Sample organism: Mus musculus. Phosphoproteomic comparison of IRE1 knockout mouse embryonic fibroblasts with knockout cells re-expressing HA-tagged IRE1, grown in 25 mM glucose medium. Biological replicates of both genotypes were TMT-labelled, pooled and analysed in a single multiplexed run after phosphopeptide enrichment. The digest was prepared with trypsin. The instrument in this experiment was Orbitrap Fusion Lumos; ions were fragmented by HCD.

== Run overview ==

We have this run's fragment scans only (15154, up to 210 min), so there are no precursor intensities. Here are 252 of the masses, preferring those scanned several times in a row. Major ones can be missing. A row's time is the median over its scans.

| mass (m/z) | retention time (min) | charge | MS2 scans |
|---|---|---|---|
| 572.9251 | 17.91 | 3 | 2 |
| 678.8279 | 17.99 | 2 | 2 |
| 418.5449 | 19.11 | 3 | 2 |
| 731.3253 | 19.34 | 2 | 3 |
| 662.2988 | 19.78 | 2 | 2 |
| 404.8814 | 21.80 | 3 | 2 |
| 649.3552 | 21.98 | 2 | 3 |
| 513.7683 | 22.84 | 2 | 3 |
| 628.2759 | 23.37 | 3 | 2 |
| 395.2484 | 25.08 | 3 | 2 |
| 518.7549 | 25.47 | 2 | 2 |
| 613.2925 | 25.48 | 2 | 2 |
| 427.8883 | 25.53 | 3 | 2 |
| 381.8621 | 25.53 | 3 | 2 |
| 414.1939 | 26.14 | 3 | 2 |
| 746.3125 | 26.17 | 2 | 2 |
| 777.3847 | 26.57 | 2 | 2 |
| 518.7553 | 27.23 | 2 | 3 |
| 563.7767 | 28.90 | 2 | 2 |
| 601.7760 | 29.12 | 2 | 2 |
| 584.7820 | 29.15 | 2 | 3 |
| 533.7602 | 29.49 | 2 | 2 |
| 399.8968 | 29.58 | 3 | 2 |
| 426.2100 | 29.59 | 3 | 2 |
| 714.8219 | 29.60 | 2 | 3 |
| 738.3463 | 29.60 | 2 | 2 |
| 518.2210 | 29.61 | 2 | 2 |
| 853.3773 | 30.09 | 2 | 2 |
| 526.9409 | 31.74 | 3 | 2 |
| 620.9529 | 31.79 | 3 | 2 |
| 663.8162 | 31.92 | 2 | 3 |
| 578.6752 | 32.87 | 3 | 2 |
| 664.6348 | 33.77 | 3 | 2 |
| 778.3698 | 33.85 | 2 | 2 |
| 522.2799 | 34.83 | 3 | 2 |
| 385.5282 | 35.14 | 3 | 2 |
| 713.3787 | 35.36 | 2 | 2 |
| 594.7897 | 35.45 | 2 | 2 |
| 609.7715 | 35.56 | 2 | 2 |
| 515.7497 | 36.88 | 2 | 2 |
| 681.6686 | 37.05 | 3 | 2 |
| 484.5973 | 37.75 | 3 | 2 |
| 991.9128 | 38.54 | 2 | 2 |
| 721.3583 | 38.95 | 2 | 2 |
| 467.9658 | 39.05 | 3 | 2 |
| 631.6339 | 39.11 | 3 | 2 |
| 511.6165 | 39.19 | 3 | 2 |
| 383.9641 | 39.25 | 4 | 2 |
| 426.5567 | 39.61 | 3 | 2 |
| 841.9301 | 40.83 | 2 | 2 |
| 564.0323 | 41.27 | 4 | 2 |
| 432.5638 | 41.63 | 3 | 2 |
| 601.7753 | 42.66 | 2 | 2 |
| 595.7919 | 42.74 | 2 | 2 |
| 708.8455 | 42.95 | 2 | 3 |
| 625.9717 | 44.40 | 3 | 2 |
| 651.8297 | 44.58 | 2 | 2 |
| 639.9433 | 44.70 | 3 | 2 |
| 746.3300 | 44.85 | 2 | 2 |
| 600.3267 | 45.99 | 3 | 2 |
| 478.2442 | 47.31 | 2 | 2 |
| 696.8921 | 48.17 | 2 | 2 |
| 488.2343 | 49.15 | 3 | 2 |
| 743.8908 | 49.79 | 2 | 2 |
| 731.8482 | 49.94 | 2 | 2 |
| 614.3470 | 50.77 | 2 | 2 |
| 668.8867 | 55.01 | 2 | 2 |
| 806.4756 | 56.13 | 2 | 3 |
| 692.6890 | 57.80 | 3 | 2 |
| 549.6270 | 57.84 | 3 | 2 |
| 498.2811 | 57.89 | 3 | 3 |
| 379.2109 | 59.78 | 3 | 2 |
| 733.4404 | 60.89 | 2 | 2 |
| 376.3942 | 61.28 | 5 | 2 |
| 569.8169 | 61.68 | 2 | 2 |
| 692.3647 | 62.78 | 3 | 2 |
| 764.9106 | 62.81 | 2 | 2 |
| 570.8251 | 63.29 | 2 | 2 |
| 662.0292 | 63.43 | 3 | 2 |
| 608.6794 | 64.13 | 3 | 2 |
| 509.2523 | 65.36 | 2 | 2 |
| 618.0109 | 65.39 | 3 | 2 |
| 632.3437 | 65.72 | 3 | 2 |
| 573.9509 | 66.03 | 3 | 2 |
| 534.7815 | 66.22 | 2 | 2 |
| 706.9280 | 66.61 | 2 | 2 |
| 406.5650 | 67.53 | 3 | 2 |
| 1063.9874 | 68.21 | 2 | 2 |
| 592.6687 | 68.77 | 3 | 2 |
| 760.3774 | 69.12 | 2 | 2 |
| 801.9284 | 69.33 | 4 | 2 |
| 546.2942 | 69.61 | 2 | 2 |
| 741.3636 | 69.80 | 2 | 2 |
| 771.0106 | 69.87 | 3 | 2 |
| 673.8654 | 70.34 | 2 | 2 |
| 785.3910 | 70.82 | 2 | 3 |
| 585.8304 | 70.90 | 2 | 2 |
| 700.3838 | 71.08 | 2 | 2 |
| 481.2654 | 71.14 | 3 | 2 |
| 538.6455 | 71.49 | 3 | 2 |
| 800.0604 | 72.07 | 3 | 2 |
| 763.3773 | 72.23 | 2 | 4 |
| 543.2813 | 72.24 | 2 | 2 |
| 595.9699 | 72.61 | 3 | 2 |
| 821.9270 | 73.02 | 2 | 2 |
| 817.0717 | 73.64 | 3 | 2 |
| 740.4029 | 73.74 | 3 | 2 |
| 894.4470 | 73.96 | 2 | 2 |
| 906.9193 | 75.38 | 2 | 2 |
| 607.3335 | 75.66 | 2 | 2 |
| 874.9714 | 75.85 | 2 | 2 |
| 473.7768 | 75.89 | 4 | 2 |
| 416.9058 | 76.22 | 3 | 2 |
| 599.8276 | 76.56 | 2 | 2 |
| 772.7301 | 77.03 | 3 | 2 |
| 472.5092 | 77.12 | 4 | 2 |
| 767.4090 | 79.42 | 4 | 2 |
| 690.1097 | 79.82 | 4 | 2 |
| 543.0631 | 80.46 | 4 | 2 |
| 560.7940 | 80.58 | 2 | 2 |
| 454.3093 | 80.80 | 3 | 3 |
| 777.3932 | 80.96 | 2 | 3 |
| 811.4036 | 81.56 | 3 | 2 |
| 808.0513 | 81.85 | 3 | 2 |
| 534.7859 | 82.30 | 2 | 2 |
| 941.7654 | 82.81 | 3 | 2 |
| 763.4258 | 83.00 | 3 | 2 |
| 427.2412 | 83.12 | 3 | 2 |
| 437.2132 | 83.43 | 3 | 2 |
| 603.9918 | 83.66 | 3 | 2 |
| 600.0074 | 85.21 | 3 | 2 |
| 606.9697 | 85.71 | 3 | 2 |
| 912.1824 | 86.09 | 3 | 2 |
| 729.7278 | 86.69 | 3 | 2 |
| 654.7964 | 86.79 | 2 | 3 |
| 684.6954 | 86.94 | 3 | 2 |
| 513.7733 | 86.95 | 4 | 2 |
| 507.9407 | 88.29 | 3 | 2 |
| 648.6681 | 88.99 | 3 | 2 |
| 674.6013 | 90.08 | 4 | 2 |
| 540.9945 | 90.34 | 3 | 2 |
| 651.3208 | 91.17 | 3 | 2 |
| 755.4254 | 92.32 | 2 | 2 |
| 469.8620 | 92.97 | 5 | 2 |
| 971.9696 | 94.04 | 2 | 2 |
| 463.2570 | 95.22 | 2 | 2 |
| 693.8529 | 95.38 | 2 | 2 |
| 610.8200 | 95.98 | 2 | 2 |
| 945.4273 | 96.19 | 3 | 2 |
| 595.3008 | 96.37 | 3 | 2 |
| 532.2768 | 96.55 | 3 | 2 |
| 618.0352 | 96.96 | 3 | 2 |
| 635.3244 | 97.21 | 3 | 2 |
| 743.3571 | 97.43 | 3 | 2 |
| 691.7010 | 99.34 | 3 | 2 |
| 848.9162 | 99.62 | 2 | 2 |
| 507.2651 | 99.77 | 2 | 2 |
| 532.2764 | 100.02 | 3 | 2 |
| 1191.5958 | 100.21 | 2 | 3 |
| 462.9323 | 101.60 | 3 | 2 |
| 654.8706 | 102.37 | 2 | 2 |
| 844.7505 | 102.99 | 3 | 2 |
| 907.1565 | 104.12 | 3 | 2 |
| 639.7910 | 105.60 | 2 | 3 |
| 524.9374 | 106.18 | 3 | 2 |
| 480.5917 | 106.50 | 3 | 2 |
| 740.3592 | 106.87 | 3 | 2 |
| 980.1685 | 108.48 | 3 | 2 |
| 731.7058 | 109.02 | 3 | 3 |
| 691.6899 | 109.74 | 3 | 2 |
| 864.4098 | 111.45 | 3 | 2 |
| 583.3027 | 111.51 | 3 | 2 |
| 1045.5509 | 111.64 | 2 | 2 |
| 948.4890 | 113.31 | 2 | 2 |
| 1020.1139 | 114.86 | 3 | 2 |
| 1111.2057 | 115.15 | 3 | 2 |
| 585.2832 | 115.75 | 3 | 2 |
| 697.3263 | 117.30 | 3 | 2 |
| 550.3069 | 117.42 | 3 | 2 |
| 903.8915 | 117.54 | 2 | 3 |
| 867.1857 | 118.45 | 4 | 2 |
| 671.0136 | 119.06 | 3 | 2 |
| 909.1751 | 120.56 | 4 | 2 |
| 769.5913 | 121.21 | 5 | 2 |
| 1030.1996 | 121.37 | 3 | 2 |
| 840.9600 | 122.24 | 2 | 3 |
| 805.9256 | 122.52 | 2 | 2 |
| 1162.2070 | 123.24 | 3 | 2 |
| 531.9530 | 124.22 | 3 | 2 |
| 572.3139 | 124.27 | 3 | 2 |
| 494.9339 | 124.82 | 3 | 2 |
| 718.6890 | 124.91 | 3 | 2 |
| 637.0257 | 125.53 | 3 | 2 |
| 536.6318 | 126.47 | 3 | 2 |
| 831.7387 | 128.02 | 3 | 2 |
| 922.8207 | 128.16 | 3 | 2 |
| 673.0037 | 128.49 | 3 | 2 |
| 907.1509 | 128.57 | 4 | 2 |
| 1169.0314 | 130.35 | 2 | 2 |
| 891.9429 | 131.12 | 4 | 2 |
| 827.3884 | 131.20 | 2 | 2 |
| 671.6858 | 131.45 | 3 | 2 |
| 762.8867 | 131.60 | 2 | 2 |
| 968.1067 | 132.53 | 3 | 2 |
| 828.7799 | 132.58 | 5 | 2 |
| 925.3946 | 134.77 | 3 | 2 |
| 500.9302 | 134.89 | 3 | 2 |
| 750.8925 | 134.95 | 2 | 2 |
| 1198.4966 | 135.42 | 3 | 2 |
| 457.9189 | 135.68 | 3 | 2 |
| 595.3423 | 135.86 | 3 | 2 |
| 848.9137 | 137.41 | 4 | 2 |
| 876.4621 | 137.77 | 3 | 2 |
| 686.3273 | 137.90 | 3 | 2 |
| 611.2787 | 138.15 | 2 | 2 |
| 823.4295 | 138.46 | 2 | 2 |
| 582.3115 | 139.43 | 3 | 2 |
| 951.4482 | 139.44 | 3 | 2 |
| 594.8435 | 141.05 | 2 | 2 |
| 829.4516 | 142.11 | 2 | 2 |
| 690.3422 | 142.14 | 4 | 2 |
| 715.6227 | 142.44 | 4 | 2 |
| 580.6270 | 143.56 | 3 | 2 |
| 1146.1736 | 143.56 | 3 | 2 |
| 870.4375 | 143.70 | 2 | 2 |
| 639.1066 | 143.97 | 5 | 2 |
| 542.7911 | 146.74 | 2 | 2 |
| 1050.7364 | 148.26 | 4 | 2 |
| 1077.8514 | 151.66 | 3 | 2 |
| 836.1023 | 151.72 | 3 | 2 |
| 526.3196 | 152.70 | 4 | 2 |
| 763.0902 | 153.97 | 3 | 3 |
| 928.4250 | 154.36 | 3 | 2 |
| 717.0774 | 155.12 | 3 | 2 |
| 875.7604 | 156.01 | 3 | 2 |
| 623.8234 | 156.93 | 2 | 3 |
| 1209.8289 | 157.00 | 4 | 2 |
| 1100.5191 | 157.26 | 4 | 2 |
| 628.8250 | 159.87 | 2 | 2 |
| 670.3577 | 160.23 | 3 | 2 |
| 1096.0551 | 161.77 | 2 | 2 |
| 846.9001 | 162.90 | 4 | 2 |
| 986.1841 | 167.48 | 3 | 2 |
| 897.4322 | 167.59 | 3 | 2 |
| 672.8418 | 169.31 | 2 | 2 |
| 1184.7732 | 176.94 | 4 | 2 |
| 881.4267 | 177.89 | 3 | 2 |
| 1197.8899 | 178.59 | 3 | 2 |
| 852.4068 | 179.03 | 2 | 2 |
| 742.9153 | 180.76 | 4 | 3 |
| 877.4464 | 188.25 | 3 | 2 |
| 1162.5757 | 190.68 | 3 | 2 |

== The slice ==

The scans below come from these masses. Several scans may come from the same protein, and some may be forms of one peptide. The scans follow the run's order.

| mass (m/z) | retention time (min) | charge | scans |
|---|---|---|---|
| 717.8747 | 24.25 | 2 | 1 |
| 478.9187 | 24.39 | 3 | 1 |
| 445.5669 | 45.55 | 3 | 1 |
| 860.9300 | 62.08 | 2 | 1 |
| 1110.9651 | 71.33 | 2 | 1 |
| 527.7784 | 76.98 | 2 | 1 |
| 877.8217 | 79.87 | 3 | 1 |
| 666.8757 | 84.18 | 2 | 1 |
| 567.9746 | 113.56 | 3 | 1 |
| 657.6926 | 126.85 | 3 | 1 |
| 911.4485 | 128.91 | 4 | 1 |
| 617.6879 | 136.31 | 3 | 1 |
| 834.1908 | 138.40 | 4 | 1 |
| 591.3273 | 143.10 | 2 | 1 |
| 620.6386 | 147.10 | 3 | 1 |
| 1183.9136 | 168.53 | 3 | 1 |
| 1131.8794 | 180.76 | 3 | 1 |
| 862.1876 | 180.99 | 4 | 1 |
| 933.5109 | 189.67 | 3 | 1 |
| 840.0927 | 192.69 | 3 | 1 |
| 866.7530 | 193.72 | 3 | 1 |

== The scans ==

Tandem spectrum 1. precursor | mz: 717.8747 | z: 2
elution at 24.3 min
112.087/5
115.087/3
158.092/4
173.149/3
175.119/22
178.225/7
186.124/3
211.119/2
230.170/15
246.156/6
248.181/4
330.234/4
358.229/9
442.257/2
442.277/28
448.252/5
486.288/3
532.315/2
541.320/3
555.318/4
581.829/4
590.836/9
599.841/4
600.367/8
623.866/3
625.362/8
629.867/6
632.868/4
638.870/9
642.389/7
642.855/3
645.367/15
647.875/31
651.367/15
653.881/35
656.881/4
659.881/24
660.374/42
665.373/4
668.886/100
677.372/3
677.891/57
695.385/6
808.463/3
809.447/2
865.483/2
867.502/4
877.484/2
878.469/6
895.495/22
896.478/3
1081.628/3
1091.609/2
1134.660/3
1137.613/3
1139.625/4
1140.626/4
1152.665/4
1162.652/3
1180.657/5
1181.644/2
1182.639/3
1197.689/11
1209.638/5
Interpretation: [+229.1629]-QQRPSS[+79.9663]PVAR
Assignment confidence: 0.98
Source protein: E3 ubiquitin-protein ligase RNF6 (Rnf6, Q9DBU5)
Peaks accounted for: imm(R-NH3) = 112.087; y1-NH3 = 158.092; y1 = 175.119; intact tag = 230.170; y2 = 246.156; a1 = 330.234; b1 = 358.229; y4 = 442.277; b6-H3PO4^2 = 448.252; b2 = 486.288; b9-H3PO4^2 = 581.829; b3-NH3 = 625.362; b3 = 642.389; p-H3PO4^2 = 668.886; y7-H3PO4 = 695.385; b5-H2O = 808.463; b5-NH3 = 809.447; b6-H3PO4 = 895.495; b8-H3PO4 = 1091.609; b9-H3PO4 = 1162.652

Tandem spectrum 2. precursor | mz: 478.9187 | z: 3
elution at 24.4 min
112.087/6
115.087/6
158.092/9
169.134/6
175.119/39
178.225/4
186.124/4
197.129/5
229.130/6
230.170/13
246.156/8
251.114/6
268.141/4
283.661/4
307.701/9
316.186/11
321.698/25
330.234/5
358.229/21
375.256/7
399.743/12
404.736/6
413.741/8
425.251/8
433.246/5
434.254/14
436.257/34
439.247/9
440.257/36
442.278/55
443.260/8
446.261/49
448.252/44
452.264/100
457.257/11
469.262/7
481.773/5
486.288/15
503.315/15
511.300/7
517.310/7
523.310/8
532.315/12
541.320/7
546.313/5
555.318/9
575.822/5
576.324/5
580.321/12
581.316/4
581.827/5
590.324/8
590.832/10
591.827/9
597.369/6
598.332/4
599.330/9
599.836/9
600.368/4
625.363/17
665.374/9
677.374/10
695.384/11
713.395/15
Same neutral mass as scan 1, in a different charge state and at about the same time. The peaks in common include scan 1's b1, b2, y1, y2 and y4.
Interpretation: [+229.1629]-QQRPSS[+79.9663]PVAR
Assignment confidence: 0.95
Source protein: E3 ubiquitin-protein ligase RNF6 (Rnf6, Q9DBU5)
Peaks accounted for: imm(R-NH3) = 112.087; y1-NH3 = 158.092; internal PV-CO = 169.134; y1 = 175.119; internal PV = 197.129; y2-NH3 = 229.130; intact tag = 230.170; y2 = 246.156; b3^2 = 321.698; a1 = 330.234; b1 = 358.229; b5-H2O^2 = 404.736; b5^2 = 413.741; y4-NH3 = 425.251; y4 = 442.278; p-H3PO4^3 = 446.261; b6-H3PO4^2 = 448.252; b2-NH3 = 469.262; b2 = 486.288; y5-H3PO4 = 511.300; b8-H3PO4^2 = 546.313; b9-H3PO4^2 = 581.827; y6-H3PO4 = 598.332; b3-NH3 = 625.363; y7-H3PO4 = 695.384

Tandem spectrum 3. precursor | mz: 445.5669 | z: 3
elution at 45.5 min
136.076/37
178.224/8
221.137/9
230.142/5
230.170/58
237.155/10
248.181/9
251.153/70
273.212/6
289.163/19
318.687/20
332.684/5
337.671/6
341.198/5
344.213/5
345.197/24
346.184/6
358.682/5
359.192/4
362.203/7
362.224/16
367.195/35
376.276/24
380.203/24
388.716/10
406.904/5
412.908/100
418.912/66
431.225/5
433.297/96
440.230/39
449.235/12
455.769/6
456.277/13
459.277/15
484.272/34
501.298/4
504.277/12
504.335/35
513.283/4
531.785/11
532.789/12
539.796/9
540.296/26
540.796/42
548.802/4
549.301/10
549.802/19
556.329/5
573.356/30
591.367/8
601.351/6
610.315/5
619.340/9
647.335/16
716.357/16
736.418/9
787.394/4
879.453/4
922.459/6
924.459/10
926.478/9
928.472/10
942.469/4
Interpretation: [+229.1629]-DRYS[+79.9663]AGK[+229.1629]
Assignment confidence: 0.99
Source protein: Probable ATP-dependent RNA helicase DDX5 (Ddx5, Q61656)
Peaks accounted for: imm(Y) = 136.076; intact tag = 230.170; b2^2 = 251.153; b3^2 = 332.684; b1 = 345.197; b4-H3PO4^2 = 367.195; y1 = 376.276; p-H3PO4^3 = 412.908; b6-H3PO4^2 = 431.225; y2 = 433.297; b2-NH3 = 484.272; b2 = 501.298; y3 = 504.335; y4-H3PO4 = 573.356; b3-NH3 = 647.335; y5-H3PO4 = 736.418

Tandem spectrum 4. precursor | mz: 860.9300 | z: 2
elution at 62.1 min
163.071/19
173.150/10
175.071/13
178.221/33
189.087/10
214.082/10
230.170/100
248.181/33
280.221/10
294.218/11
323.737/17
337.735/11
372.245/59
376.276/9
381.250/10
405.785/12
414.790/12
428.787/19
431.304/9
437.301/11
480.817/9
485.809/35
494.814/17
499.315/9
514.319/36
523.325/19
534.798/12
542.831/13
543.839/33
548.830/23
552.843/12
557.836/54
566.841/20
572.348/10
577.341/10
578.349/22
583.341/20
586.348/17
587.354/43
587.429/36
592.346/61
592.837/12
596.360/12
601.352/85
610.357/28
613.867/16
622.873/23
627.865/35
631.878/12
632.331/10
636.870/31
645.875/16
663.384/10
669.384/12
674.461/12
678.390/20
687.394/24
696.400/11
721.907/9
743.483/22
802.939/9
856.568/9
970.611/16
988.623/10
Interpretation: [+229.1629]-K[+229.1629]SS[+79.9663]LNGSSATSSG
Assignment confidence: 0.95
Source protein: Polycomb complex protein BMI-1 (Bmi1, P25916)
Peaks accounted for: y2 = 163.071; intact tag = 230.170; b6-H3PO4^2 = 514.319; b7-H3PO4^2 = 557.836; b1 = 587.429; b8-H3PO4^2 = 601.352; b9-H3PO4^2 = 636.870; b2 = 674.461; b10-H3PO4^2 = 687.394; b3-H3PO4 = 743.483; b4-H3PO4 = 856.568; b5-H3PO4 = 970.611

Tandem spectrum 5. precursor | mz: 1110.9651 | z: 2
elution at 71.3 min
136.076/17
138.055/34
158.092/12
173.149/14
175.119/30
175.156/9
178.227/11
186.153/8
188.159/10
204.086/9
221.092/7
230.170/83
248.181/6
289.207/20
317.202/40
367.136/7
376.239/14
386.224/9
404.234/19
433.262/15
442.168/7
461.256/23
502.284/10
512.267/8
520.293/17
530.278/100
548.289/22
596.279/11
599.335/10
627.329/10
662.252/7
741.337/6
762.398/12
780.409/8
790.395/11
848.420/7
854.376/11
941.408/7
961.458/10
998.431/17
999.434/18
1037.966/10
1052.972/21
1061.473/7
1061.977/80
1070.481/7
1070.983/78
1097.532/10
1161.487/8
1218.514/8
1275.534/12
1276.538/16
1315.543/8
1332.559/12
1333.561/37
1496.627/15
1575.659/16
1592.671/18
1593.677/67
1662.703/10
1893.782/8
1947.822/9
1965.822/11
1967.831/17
Interpretation: unassigned

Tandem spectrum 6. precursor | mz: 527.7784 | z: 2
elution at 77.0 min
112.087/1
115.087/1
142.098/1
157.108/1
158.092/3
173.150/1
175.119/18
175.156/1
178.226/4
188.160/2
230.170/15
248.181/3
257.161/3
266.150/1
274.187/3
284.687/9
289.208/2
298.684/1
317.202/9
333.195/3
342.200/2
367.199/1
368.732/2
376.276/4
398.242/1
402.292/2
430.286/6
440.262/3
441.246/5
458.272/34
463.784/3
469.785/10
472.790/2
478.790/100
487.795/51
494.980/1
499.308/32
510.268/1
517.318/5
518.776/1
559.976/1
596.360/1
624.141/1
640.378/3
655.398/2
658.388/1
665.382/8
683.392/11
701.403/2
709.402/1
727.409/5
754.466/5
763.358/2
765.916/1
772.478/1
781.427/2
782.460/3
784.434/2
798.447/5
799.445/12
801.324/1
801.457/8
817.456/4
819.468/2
Interpretation: [+229.1629]-SLS[+79.9663]PSVR
Assignment confidence: 0.99
Source protein: Rho guanine nucleotide exchange factor 17 (Arhgef17, Q80U35) (or a close relative)
Peaks accounted for: imm(R-NH3) = 112.087; y1-H2O = 157.108; y1-NH3 = 158.092; y1 = 175.119; intact tag = 230.170; y2-NH3 = 257.161; y2 = 274.187; a1 = 289.208; b1 = 317.202; a2 = 402.292; b2 = 430.286; y4-H2O = 440.262; y4-NH3 = 441.246; y4 = 458.272; p-H3PO4^2 = 478.790; b3-H3PO4 = 499.308; p-H2O^2 = 518.776; b4-H3PO4 = 596.360; y6-H3PO4 = 640.378; b5-H3PO4 = 683.392; b5-H2O = 763.358; b6-H3PO4 = 782.460

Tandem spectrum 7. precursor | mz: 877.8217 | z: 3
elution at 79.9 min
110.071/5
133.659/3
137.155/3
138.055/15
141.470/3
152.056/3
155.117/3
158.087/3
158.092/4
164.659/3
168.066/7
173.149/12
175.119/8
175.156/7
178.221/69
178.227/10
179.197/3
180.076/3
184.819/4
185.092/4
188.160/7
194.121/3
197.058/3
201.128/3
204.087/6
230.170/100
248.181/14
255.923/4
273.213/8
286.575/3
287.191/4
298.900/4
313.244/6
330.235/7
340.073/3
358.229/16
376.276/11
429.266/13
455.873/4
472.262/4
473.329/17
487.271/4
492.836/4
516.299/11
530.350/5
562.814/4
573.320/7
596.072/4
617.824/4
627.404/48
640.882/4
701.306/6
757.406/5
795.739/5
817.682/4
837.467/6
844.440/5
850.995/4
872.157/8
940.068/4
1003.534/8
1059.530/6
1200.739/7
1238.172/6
Interpretation: [+229.1629]-QASGPSSSGAATTVSEK[+229.1629]PGPK[+229.1629]
Assignment confidence: 0.99
Source protein: CAP-Gly domain-containing linker protein 2 (Clip2, Q9Z0H8)
Peaks accounted for: intact tag = 230.170; a1 = 330.235; b1 = 358.229; y1 = 376.276; b2 = 429.266; y2 = 473.329; y5^2 = 492.836; b3 = 516.299; y3 = 530.350; b4 = 573.320; y4 = 627.404; b6 = 757.406; b7 = 844.440; y13^2 = 850.995; p-NH3^3 = 872.157; b10 = 1059.530; y7 = 1200.739

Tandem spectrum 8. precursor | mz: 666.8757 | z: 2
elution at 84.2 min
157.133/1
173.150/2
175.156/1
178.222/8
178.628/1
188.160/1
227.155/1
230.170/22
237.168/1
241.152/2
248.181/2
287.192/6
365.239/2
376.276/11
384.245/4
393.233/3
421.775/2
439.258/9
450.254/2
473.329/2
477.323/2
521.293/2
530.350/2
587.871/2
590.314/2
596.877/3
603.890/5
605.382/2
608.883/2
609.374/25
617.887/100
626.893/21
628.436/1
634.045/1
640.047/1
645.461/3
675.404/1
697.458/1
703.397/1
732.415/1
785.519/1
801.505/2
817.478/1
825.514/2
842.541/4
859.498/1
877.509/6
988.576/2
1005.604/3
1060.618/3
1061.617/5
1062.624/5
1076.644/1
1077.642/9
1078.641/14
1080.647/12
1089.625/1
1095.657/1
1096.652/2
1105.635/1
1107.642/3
Interpretation: [+229.1629]-YGAS[+79.9663]LRK[+229.1629]
Assignment confidence: 0.99
Source protein: Large ribosomal subunit protein eL43 (Rpl37a, P61514)
Peaks accounted for: intact tag = 230.170; a1 = 365.239; y1 = 376.276; b1 = 393.233; y6-H3PO4^2 = 421.775; b2 = 450.254; b3 = 521.293; b4-H3PO4 = 590.314; p-H3PO4^2 = 617.887; y3-NH3 = 628.436; y3 = 645.461; b5-H3PO4 = 703.397; y5-H3PO4 = 785.519; y6-H3PO4 = 842.541; b6-H3PO4 = 859.498

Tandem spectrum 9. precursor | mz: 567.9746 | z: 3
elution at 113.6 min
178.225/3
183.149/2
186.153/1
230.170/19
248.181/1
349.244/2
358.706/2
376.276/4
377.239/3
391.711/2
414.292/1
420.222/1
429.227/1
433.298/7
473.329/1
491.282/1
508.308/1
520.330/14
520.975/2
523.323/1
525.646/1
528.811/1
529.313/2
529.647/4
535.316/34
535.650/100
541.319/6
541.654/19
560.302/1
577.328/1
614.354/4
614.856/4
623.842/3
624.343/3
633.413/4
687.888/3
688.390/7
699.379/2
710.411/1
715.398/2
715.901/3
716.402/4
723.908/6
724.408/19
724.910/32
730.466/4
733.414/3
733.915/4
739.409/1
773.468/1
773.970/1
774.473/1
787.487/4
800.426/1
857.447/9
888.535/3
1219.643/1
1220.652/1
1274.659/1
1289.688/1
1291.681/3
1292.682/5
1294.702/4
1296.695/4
Interpretation: [+229.1629]-FGGS[+79.9663]RTGPLSGK[+229.1629]
Assignment confidence: 0.99
Source protein: Probable ATP-dependent RNA helicase DDX5 (Ddx5, Q61656)
Peaks accounted for: intact tag = 230.170; a1 = 349.244; b5-H3PO4^2 = 358.706; y1 = 376.276; b1 = 377.239; y2 = 433.298; b3 = 491.282; y3 = 520.330; p-H3PO4^3 = 535.316; b4-H3PO4 = 560.302; y11-H3PO4^2 = 614.354; y11-H3PO4^2 M+1 = 614.856; y4 = 633.413; b5-H3PO4 = 716.402; y5 = 730.466; y6 = 787.487; y7 = 888.535

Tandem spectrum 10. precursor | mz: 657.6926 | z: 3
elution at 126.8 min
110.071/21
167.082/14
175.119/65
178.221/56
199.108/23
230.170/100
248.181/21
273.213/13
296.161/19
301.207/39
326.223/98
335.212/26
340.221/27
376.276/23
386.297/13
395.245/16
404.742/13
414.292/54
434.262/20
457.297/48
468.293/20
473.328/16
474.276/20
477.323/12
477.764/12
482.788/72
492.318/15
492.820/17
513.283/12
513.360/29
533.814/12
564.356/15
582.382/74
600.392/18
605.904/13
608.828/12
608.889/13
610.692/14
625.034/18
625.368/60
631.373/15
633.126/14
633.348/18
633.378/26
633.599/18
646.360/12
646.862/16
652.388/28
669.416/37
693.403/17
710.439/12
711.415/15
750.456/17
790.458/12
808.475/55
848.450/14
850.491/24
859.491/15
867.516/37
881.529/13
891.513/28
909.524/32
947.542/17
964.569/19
Interpretation: [+229.1629]-ALVS[+79.9663]PETPPTPGALRR
Assignment confidence: 0.95
Source protein: Rho guanine nucleotide exchange factor 17 (Arhgef17, Q80U35)
Peaks accounted for: y1 = 175.119; internal TP = 199.108; intact tag = 230.170; a1 = 273.213; internal TPP = 296.161; b1 = 301.207; y6^2 = 335.212; a2 = 386.297; b2 = 414.292; y8^2 = 434.262; y9-NH3^2 = 474.276; y9^2 = 482.788; b3 = 513.360; b4-H3PO4 = 582.382; p-H3PO4^3 = 625.034; y12^2 = 646.360; y12^2 M+1 = 646.862; y6-NH3 = 652.388; y6 = 669.416; b6-H3PO4 = 808.475; y8-NH3 = 850.491; y8 = 867.516; b7-H3PO4 = 909.524; y9-NH3 = 947.542; y9 = 964.569

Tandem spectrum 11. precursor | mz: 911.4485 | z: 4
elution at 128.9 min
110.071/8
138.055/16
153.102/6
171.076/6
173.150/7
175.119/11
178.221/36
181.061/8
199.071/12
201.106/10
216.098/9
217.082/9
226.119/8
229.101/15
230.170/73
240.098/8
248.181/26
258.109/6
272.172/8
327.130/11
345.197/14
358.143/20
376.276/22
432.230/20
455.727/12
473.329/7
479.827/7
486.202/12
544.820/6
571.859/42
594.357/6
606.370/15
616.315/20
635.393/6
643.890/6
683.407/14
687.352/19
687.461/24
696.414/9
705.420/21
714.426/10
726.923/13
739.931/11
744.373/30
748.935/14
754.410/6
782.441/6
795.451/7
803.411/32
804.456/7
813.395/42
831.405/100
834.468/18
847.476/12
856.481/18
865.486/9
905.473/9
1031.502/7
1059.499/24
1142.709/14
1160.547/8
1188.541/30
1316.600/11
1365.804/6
Interpretation: [+229.1629]-DSPSAGSPMEQSESTLSQSPTS[+79.9663]PTTRPTLK[+229.1629]
Assignment confidence: 0.98
Source protein: Rho guanine nucleotide exchange factor 17 (Arhgef17, Q80U35)
Peaks accounted for: internal SE-H2O = 199.071; internal PM-CO = 201.106; internal QS = 216.098; internal SE = 217.082; internal PM = 229.101; intact tag = 230.170; internal EQ-H2O = 240.098; internal EQ = 258.109; b1 = 345.197; internal PME = 358.143; y1 = 376.276; b2 = 432.230; internal PMEQ = 486.202; y8^2 = 571.859; y9-H3PO4^2 = 606.370; b4 = 616.315; b5 = 687.352; y4 = 687.461; y11-H3PO4^2 = 705.420; b6 = 744.373; y12-H3PO4^2 = 748.935; y11^2 = 754.410; a7 = 803.411; b7-H2O = 813.395; b7 = 831.405; y14-H3PO4^2 = 856.481; y14^2 = 905.473; a9 = 1031.502; b9 = 1059.499; y8 = 1142.709; a10 = 1160.547; b10 = 1188.541; b11 = 1316.600

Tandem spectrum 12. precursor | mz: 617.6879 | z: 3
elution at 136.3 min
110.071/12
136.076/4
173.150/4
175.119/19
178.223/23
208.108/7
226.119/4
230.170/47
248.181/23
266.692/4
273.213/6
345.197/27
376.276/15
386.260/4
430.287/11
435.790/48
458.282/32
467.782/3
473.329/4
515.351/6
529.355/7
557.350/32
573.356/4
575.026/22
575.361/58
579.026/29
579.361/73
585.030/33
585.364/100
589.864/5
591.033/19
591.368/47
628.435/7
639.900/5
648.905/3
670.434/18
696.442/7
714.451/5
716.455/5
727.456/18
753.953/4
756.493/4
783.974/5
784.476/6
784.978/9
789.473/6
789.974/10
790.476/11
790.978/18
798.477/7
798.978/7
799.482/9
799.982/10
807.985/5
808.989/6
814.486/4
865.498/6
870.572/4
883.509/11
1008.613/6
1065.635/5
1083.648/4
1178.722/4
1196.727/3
Interpretation: [+229.1629]-DLVLGSS[+79.9663]PQLK[+229.1629]R
Assignment confidence: 0.98
Source protein: Ankyrin repeat domain-containing protein SOWAHC (Sowahc, Q8C0J6)
Peaks accounted for: y1 = 175.119; intact tag = 230.170; y2^2 = 266.692; b1 = 345.197; a2 = 430.287; y5^2 = 435.790; b2 = 458.282; y2-NH3 = 515.351; a3 = 529.355; b3 = 557.350; p-H3PO4^3 = 585.030; y3-NH3 = 628.435; b4 = 670.434; b5 = 727.456; y4-NH3 = 756.493; b6 = 814.486; y5 = 870.572; b7-H3PO4 = 883.509; y8-H3PO4 = 1083.648; y9-H3PO4 = 1196.727

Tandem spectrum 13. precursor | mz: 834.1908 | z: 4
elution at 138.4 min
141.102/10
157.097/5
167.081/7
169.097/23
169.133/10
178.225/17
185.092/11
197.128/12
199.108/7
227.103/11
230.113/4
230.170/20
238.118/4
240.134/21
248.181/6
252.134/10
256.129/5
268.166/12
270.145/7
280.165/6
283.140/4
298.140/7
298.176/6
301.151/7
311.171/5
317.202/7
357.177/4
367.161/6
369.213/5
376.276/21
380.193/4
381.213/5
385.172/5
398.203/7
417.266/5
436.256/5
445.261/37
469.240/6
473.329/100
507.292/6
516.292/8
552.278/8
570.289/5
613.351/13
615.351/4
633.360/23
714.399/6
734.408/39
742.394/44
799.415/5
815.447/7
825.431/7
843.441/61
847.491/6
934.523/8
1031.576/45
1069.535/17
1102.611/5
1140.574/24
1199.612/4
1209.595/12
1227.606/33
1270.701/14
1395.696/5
Interpretation: [+229.1629]-SQPAETPEASPATQATPVAPAAPSITC[+57.0215]PK[+229.1629]
Assignment confidence: 0.99
Source protein: Procollagen C-endopeptidase enhancer 1 (Pcolce, Q61398)
Peaks accounted for: internal PA-CO = 141.102; internal SP-CO = 157.097; internal SP-H2O = 167.081; internal PA = 169.097; internal PV-CO = 169.133; internal SP = 185.092; internal PV = 197.128; internal TP = 199.108; internal PE = 227.103; internal TQ = 230.113; intact tag = 230.170; internal ASP-H2O = 238.118; internal APA = 240.134; internal PAT-H2O = 252.134; internal ASP = 256.129; internal PVA = 268.166; internal PAT = 270.145; internal TPV-H2O = 280.165; internal ATQ-H2O = 283.140; internal PAE = 298.140; internal TPV = 298.176; internal ATQ = 301.151; internal APAA = 311.171; b1 = 317.202; internal SPAT = 357.177; internal ATPV = 369.213; y1 = 376.276; internal PEAS = 385.172; internal PATQ = 398.203; a2 = 417.266; internal PVAPA = 436.256; b2 = 445.261; internal PATQA = 469.240; y2 = 473.329; internal PVAPAA = 507.292; y7^2 = 516.292; internal PATQAT = 570.289; b4 = 613.351; y3-H2O = 615.351; y3 = 633.360; a5 = 714.399; y4 = 734.408; b5 = 742.394; a6 = 815.447; b6-H2O = 825.431; b6 = 843.441; y5 = 847.491; y6 = 934.523; y7 = 1031.576; b8 = 1069.535; y8 = 1102.611; b9 = 1140.574; a10 = 1199.612; b10-H2O = 1209.595; b10 = 1227.606; y10 = 1270.701; b12 = 1395.696

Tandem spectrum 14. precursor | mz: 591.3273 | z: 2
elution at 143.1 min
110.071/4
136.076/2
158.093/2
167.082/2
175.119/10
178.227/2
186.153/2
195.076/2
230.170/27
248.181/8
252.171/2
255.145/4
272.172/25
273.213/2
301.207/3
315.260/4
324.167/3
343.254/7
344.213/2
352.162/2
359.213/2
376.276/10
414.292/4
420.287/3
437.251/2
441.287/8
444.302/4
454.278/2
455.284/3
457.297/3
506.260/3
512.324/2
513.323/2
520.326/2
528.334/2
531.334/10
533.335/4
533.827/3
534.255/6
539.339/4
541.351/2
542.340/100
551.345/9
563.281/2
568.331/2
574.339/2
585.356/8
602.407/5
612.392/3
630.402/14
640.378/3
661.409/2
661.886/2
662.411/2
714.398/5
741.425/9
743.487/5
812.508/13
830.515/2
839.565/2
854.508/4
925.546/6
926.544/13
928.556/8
Interpretation: [+229.1629]-LTSVLS[+79.9663]PR
Assignment confidence: 0.99
Source protein: Rho guanine nucleotide exchange factor 17 (Arhgef17, Q80U35)
Peaks accounted for: y1-NH3 = 158.093; y1 = 175.119; intact tag = 230.170; y2-NH3 = 255.145; y2 = 272.172; a1 = 315.260; b1 = 343.254; b2 = 444.302; y4-H3PO4 = 454.278; b3-H2O = 513.323; b3 = 531.334; p-H3PO4^2 = 542.340; a4 = 602.407; b4-H2O = 612.392; b4 = 630.402; y6-H3PO4 = 640.378; y7-H3PO4 = 741.425; b5 = 743.487; b6-H3PO4 = 812.508

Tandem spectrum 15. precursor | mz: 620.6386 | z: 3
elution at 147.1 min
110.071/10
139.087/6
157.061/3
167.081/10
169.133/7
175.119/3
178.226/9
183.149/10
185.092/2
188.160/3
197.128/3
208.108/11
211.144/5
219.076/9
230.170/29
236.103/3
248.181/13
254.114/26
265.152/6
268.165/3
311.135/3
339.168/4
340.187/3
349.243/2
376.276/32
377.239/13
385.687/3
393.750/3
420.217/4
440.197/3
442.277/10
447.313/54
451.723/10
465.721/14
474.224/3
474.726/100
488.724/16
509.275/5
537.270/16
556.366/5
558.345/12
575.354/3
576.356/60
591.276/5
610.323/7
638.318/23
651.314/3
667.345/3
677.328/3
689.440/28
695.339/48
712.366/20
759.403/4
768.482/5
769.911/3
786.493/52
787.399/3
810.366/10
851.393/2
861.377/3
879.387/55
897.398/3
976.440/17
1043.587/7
Interpretation: [+229.1629]-FC[+57.0215]TGDS[+79.9663]PPLEAK[+229.1629]
Assignment confidence: 0.99
Source protein: Ankyrin repeat domain-containing protein SOWAHC (Sowahc, Q8C0J6)
Peaks accounted for: internal PL-CO = 183.149; internal PL = 211.144; intact tag = 230.170; internal PLE = 340.187; a1 = 349.243; y1 = 376.276; b1 = 377.239; y5^2 = 393.750; y6^2 = 442.277; y2 = 447.313; a2 = 509.275; b2 = 537.270; y3-H2O = 558.345; y3 = 576.356; a3 = 610.323; b3 = 638.318; a4 = 667.345; b4-H2O = 677.328; y4 = 689.440; b4 = 695.339; y5-H2O = 768.482; y5 = 786.493; b5 = 810.366; b6-H3PO4 = 879.387; b7-H3PO4 = 976.440

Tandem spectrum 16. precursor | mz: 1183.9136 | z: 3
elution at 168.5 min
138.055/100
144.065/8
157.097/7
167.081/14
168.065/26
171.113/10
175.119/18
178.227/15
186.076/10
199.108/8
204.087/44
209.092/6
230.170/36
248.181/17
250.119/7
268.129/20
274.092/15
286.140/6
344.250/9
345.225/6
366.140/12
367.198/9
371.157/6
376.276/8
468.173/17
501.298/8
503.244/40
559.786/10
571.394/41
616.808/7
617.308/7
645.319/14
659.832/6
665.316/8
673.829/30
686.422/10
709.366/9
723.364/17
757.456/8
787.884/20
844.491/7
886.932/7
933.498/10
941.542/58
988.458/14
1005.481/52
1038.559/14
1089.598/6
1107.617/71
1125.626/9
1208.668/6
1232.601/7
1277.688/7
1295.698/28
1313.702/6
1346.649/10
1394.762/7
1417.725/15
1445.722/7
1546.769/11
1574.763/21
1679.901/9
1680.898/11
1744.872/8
Interpretation: [+229.1629]-RDTSSNDINGGVEPTPSTVSTPS[+79.9663]PSADLLGLR
Assignment confidence: 0.85
Alternatives: [+229.1629]-RDTSSNDINGGVEPTPSTVST[+79.9663]PSPSADLLGLR (prob. 0.15)
Source protein: AP-2 complex subunit alpha-1 (Ap2a1, P17426)
Peaks accounted for under the best match: internal GV = 157.097; internal LG = 171.113; y1 = 175.119; internal PT = 199.108; intact tag = 230.170; internal GVE-H2O = 268.129; internal GVE = 286.140; y3 = 345.225; internal PSAD = 371.157; b2 = 501.298; b7^2 = 503.244; b8^2 = 559.786; y5 = 571.394; b9^2 = 616.808; b9^2 M+1 = 617.308; b10^2 = 645.319; b11-NH3^2 = 665.316; b11^2 = 673.829; y6 = 686.422; b12^2 = 723.364; y7 = 757.456; b13^2 = 787.884; y8 = 844.491; b15^2 = 886.932; y9 = 941.542; b7-NH3 = 988.458; b7 = 1005.481; y11-H3PO4 = 1107.617; y12-H3PO4 = 1208.668; b9 = 1232.601; y13-H3PO4 = 1295.698; b11 = 1346.649; y14-H3PO4 = 1394.762; a12 = 1417.725; b12 = 1445.722; a13 = 1546.769; b13 = 1574.763; y17-H3PO4 = 1679.901; y17-H3PO4 M+1 = 1680.898

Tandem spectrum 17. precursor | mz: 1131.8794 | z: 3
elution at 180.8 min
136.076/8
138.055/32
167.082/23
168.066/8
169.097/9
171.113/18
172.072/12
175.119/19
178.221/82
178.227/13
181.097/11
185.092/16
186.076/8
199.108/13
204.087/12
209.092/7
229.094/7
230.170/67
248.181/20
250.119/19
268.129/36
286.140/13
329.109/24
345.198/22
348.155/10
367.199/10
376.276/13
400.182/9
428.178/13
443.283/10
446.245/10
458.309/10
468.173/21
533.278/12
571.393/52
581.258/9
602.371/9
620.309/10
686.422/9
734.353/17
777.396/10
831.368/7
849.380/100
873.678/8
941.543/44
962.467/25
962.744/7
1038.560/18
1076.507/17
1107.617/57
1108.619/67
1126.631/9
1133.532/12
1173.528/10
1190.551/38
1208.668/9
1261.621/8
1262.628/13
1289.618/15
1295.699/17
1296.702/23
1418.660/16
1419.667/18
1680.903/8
Against scan 16, this peptide measures about 156.10 Da lighter. Shared peaks include scan 16's y1, y5, y6 and y9. Shifted by that mass: scan 16's b2 to 345.198 (b1 here), b7 to 849.380 (b6 here), b9 to 1076.507 (b8 here), b11 to 1190.551 (b10 here), b12 to 1289.618 (b11 here).
Interpretation: [+229.1629]-DTSSNDINGGVEPTPSTVSTPS[+79.9663]PSADLLGLR
Assignment confidence: 0.98
Source protein: AP-2 complex subunit alpha-1 (Ap2a1, P17426)
Peaks accounted for: internal PS-H2O = 167.082; internal LG = 171.113; internal NG = 172.072; y1 = 175.119; internal PT-H2O = 181.097; internal PS = 185.092; internal PT = 199.108; internal NGG = 229.094; intact tag = 230.170; internal GVE-H2O = 268.129; internal GVE = 286.140; b1 = 345.198; internal DING = 400.182; b2 = 446.245; y4 = 458.309; b3 = 533.278; y5 = 571.393; b4 = 620.309; y6 = 686.422; b5 = 734.353; b6-H2O = 831.368; b6 = 849.380; y9 = 941.543; b7 = 962.467; b8 = 1076.507; y11-H3PO4 = 1107.617; y11-H3PO4 M+1 = 1108.619; b9 = 1133.532; b10-NH3 = 1173.528; b10 = 1190.551; y12-H3PO4 = 1208.668; a11 = 1261.621; a11 M+1 = 1262.628; b11 = 1289.618; y13-H3PO4 = 1295.699; y13-H3PO4 M+1 = 1296.702; b12 = 1418.660; b12 M+1 = 1419.667

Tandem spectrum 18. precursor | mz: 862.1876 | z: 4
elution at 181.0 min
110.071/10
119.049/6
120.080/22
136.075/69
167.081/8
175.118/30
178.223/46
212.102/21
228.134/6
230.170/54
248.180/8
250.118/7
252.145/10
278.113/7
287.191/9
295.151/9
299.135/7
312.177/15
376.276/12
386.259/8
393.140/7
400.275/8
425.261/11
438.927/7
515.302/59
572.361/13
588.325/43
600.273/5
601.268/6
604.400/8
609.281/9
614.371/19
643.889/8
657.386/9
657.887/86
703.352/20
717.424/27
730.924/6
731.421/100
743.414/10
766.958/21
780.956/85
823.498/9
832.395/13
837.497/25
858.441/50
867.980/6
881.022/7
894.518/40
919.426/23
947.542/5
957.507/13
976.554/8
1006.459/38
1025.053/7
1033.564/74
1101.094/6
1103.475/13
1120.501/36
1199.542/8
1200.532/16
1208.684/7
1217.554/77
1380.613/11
Interpretation: [+229.1629]-GLDVEDVK[+229.1629]FVINYDYPNSSEDYIHR
Assignment confidence: 0.99
Source protein: Probable ATP-dependent RNA helicase DDX5 (Ddx5, Q61656)
Peaks accounted for: imm(H) = 110.071; imm(F) = 120.080; imm(Y) = 136.075; y1 = 175.118; internal PN = 212.102; internal IN = 228.134; intact tag = 230.170; internal NY-CO = 250.118; internal NY = 278.113; b1 = 287.191; y2-NH3 = 295.151; internal PNS = 299.135; y2 = 312.177; internal NYD = 393.140; b2 = 400.275; y3 = 425.261; b3 = 515.302; internal DVK[+229.1629] = 572.361; y4 = 588.325; y10-H2O^2 = 600.273; internal VK[+229.1629]F = 604.400; y10^2 = 609.281; b4 = 614.371; b8^2 = 657.887; y5 = 703.352; b9^2 = 731.421; b5 = 743.414; b10^2 = 780.956; y6 = 832.395; b11^2 = 837.497; b6 = 858.441; b12^2 = 894.518; y7 = 919.426; b7 = 957.507; y8 = 1006.459; b14-NH3^2 = 1025.053; b14^2 = 1033.564; y9-NH3 = 1103.475; y9 = 1120.501; y10-H2O = 1199.542; y10-NH3 = 1200.532; y10 = 1217.554; y11 = 1380.613

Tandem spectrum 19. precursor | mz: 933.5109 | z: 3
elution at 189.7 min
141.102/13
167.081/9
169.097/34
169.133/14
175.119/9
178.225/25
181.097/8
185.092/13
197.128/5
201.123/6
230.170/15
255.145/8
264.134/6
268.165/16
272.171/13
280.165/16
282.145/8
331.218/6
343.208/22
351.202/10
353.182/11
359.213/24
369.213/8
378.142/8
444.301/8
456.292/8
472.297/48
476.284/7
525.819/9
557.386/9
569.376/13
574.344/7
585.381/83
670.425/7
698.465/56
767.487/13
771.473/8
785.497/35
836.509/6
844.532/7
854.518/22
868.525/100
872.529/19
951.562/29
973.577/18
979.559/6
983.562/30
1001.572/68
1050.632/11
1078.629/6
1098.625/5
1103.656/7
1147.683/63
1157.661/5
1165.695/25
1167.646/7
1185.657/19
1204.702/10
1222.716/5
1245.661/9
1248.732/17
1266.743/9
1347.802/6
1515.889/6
Interpretation: [+229.1629]-ELILSSEPSPAVTPVT[+79.9663]PTTLIAPR
Assignment confidence: 0.99
Source protein: Sorting nexin-2 (Snx2, Q9CWK8)
Peaks accounted for: internal PA-CO = 141.102; internal PS-H2O = 167.081; internal PA = 169.097; internal PV-CO = 169.133; y1 = 175.119; internal PS = 185.092; internal PV = 197.128; internal LS = 201.123; intact tag = 230.170; y2-NH3 = 255.145; internal PSP-H2O = 264.134; internal PAV = 268.165; y2 = 272.171; internal PSP = 282.145; a1 = 331.218; y3 = 343.208; internal PSPA = 353.182; b1 = 359.213; internal PAVT = 369.213; internal PVT[+79.9663] = 378.142; a2 = 444.301; y4 = 456.292; b2 = 472.297; y9-H3PO4^2 = 476.284; y10-H3PO4^2 = 525.819; a3 = 557.386; y5 = 569.376; y11-H3PO4^2 = 574.344; b3 = 585.381; y6 = 670.425; b4 = 698.465; b5-H2O = 767.487; y7 = 771.473; b5 = 785.497; a6 = 844.532; b6-H2O = 854.518; y8 = 868.525; b6 = 872.529; y9-H3PO4 = 951.562; a7 = 973.577; b7-H2O = 983.562; b7 = 1001.572; y10-H3PO4 = 1050.632; b8 = 1098.625; y11-H3PO4 = 1147.683; a9 = 1157.661; b9-H2O = 1167.646; b9 = 1185.657; y11 = 1245.661; y12-H3PO4 = 1248.732; y13-H3PO4 = 1347.802; y15-H3PO4 = 1515.889

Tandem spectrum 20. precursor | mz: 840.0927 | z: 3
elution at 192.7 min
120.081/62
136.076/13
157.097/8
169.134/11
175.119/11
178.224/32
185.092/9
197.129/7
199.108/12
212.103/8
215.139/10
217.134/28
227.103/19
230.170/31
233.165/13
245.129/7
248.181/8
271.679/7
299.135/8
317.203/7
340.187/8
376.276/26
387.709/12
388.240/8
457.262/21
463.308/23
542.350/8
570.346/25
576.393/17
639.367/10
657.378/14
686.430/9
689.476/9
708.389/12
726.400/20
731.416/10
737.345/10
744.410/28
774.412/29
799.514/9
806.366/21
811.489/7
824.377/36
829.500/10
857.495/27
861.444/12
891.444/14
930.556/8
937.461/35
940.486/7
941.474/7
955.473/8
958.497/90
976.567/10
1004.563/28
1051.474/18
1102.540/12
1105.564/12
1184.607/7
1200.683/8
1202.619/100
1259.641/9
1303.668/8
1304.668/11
Interpretation: [+229.1629]-SAS[+79.9663]LSSLFITPFPSPNSSLTR
Assignment confidence: 0.90
Source protein: Folliculin-interacting protein 1 (Fnip1, Q68FD7)
Peaks accounted for: imm(F) = 120.081; internal PS-CO = 157.097; y1 = 175.119; internal PS = 185.092; internal IT-H2O = 197.129; internal TP = 199.108; internal PN = 212.103; internal IT = 215.139; internal PF-CO = 217.134; intact tag = 230.170; internal PF = 245.129; internal SPN = 299.135; b1 = 317.203; y7^2 = 387.709; b2 = 388.240; b3-H3PO4 = 457.262; b4-H3PO4 = 570.346; b5-H3PO4 = 657.378; b5-H2O = 737.345; b6-H3PO4 = 744.410; y7 = 774.412; b6-H2O = 824.377; b7-H3PO4 = 857.495; y8 = 861.444; b7-H2O = 937.461; y9-H2O = 940.486; y9-NH3 = 941.474; b7 = 955.473; y9 = 958.497; b8-H3PO4 = 1004.563; b8 = 1102.540; y10 = 1105.564; y11-H2O = 1184.607; y11 = 1202.619; p^2 = 1259.641; y12 = 1303.668; y12 M+1 = 1304.668

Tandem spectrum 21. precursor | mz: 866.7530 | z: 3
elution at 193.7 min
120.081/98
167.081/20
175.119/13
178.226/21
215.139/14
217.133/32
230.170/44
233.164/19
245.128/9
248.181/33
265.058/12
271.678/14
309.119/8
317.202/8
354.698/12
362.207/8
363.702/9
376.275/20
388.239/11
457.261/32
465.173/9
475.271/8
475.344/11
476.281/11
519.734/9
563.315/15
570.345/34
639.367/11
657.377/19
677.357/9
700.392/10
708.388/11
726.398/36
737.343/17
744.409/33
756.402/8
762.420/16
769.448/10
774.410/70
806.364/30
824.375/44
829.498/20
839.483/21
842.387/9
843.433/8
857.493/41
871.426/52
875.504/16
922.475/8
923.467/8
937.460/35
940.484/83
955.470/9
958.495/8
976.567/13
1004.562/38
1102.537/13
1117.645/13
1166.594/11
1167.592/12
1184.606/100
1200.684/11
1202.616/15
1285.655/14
Relative to scan 20, the neutral mass is about 79.98 Da heavier. The peaks in common include that scan's b1, b2, b7, b8, y1 and y7.
Interpretation: [+229.1629]-SAS[+79.9663]LSSLFITPFPS[+79.9663]PNSSLTR
Assignment confidence: 0.85
Alternatives: [+229.1629]-SASLS[+79.9663]SLFITPFPS[+79.9663]PNSSLTR (prob. 0.10)
Source protein: Folliculin-interacting protein 1 (Fnip1, Q68FD7)
Peaks accounted for under the best match: imm(F) = 120.081; y1 = 175.119; internal IT = 215.139; internal PF-CO = 217.133; intact tag = 230.170; internal PF = 245.128; internal PS[+79.9663] = 265.058; b1 = 317.202; internal FIT = 362.207; b2 = 388.239; b3-H3PO4 = 457.261; y4 = 476.281; y9^2 = 519.734; y5 = 563.315; b4-H3PO4 = 570.345; b5-H3PO4 = 657.377; y6 = 677.357; b5-H2O = 737.343; b6-H3PO4 = 744.409; y7-H2O = 756.402; y7 = 774.410; b6-H2O = 824.375; b6 = 842.387; y8-H3PO4 = 843.433; b7-H3PO4 = 857.493; b7-H2O = 937.460; y9-H3PO4 = 940.484; b7 = 955.470; b8-H3PO4 = 1004.562; b8 = 1102.537; b9-H3PO4 = 1117.645; y11-H3PO4 = 1184.606; y12-H3PO4 = 1285.655

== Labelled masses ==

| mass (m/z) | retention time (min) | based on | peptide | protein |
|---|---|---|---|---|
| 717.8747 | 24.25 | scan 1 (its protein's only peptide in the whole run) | [+229.1629]-QQRPSS[+79.9663]PVAR | Rnf6 (rests on one peptide) |
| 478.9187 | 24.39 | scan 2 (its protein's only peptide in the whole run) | [+229.1629]-QQRPSS[+79.9663]PVAR | Rnf6 (rests on one peptide) |
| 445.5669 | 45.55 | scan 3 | [+229.1629]-DRYS[+79.9663]AGK[+229.1629] | Ddx5 |
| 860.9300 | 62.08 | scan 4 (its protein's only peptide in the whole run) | [+229.1629]-K[+229.1629]SS[+79.9663]LNGSSATSSG | Bmi1 (rests on one peptide) |
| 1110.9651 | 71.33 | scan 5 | not assigned | - |
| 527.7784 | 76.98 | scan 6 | [+229.1629]-SLS[+79.9663]PSVR | Arhgef17 (or a close relative) |
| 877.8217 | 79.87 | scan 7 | [+229.1629]-QASGPSSSGAATTVSEK[+229.1629]PGPK[+229.1629] | Clip2 |
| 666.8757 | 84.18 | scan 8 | [+229.1629]-YGAS[+79.9663]LRK[+229.1629] | Rpl37a |
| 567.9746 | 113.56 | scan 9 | [+229.1629]-FGGS[+79.9663]RTGPLSGK[+229.1629] | Ddx5 |
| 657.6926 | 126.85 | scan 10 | [+229.1629]-ALVS[+79.9663]PETPPTPGALRR | Arhgef17 |
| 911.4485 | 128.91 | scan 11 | [+229.1629]-DSPSAGSPMEQSESTLSQSPTS[+79.9663]PTTRPTLK[+229.1629] | Arhgef17 |
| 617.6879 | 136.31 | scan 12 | [+229.1629]-DLVLGSS[+79.9663]PQLK[+229.1629]R | Sowahc |
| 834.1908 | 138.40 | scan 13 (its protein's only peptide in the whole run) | [+229.1629]-SQPAETPEASPATQATPVAPAAPSITC[+57.0215]PK[+229.1629] | Pcolce (rests on one peptide) |
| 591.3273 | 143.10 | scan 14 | [+229.1629]-LTSVLS[+79.9663]PR | Arhgef17 |
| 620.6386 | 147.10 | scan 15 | [+229.1629]-FC[+57.0215]TGDS[+79.9663]PPLEAK[+229.1629] | Sowahc |
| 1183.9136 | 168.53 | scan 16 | [+229.1629]-RDTSSNDINGGVEPTPSTVSTPS[+79.9663]PSADLLGLR (site uncertain) | Ap2a1 |
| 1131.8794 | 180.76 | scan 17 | [+229.1629]-DTSSNDINGGVEPTPSTVSTPS[+79.9663]PSADLLGLR | Ap2a1 |
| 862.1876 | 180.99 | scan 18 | [+229.1629]-GLDVEDVK[+229.1629]FVINYDYPNSSEDYIHR | Ddx5 |
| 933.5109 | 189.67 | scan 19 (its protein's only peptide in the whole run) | [+229.1629]-ELILSSEPSPAVTPVT[+79.9663]PTTLIAPR | Snx2 (rests on one peptide) |
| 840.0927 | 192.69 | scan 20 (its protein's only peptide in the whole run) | [+229.1629]-SAS[+79.9663]LSSLFITPFPSPNSSLTR | Fnip1 (rests on one peptide) |
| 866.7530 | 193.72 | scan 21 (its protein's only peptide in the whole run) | [+229.1629]-SAS[+79.9663]LSSLFITPFPS[+79.9663]PNSSLTR (site uncertain) | Fnip1 (rests on one peptide) |

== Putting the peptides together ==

- Scans 3, 9 and 18: 3 peptides of Probable ATP-dependent RNA helicase DDX5 (Ddx5, Q61656). These scans cover residues 21-32, 404-428 and 495-501 of its 614 residues.
- Scans 6, 10, 11 and 14: 4 peptides of Rho guanine nucleotide exchange factor 17 (Arhgef17, Q80U35). These scans cover residues 77-83, 498-527, 686-701 and 901-908 of its 2057 residues. 1 of the peptides could also come from a close relative.
- Scans 12 and 15: 2 peptides of Ankyrin repeat domain-containing protein SOWAHC (Sowahc, Q8C0J6). These scans cover residues 77-88 and 199-210 of its 512 residues.
- Scans 16 and 17: 2 peptides of AP-2 complex subunit alpha-1 (Ap2a1, P17426). These scans cover residues 633-664 of its 977 residues.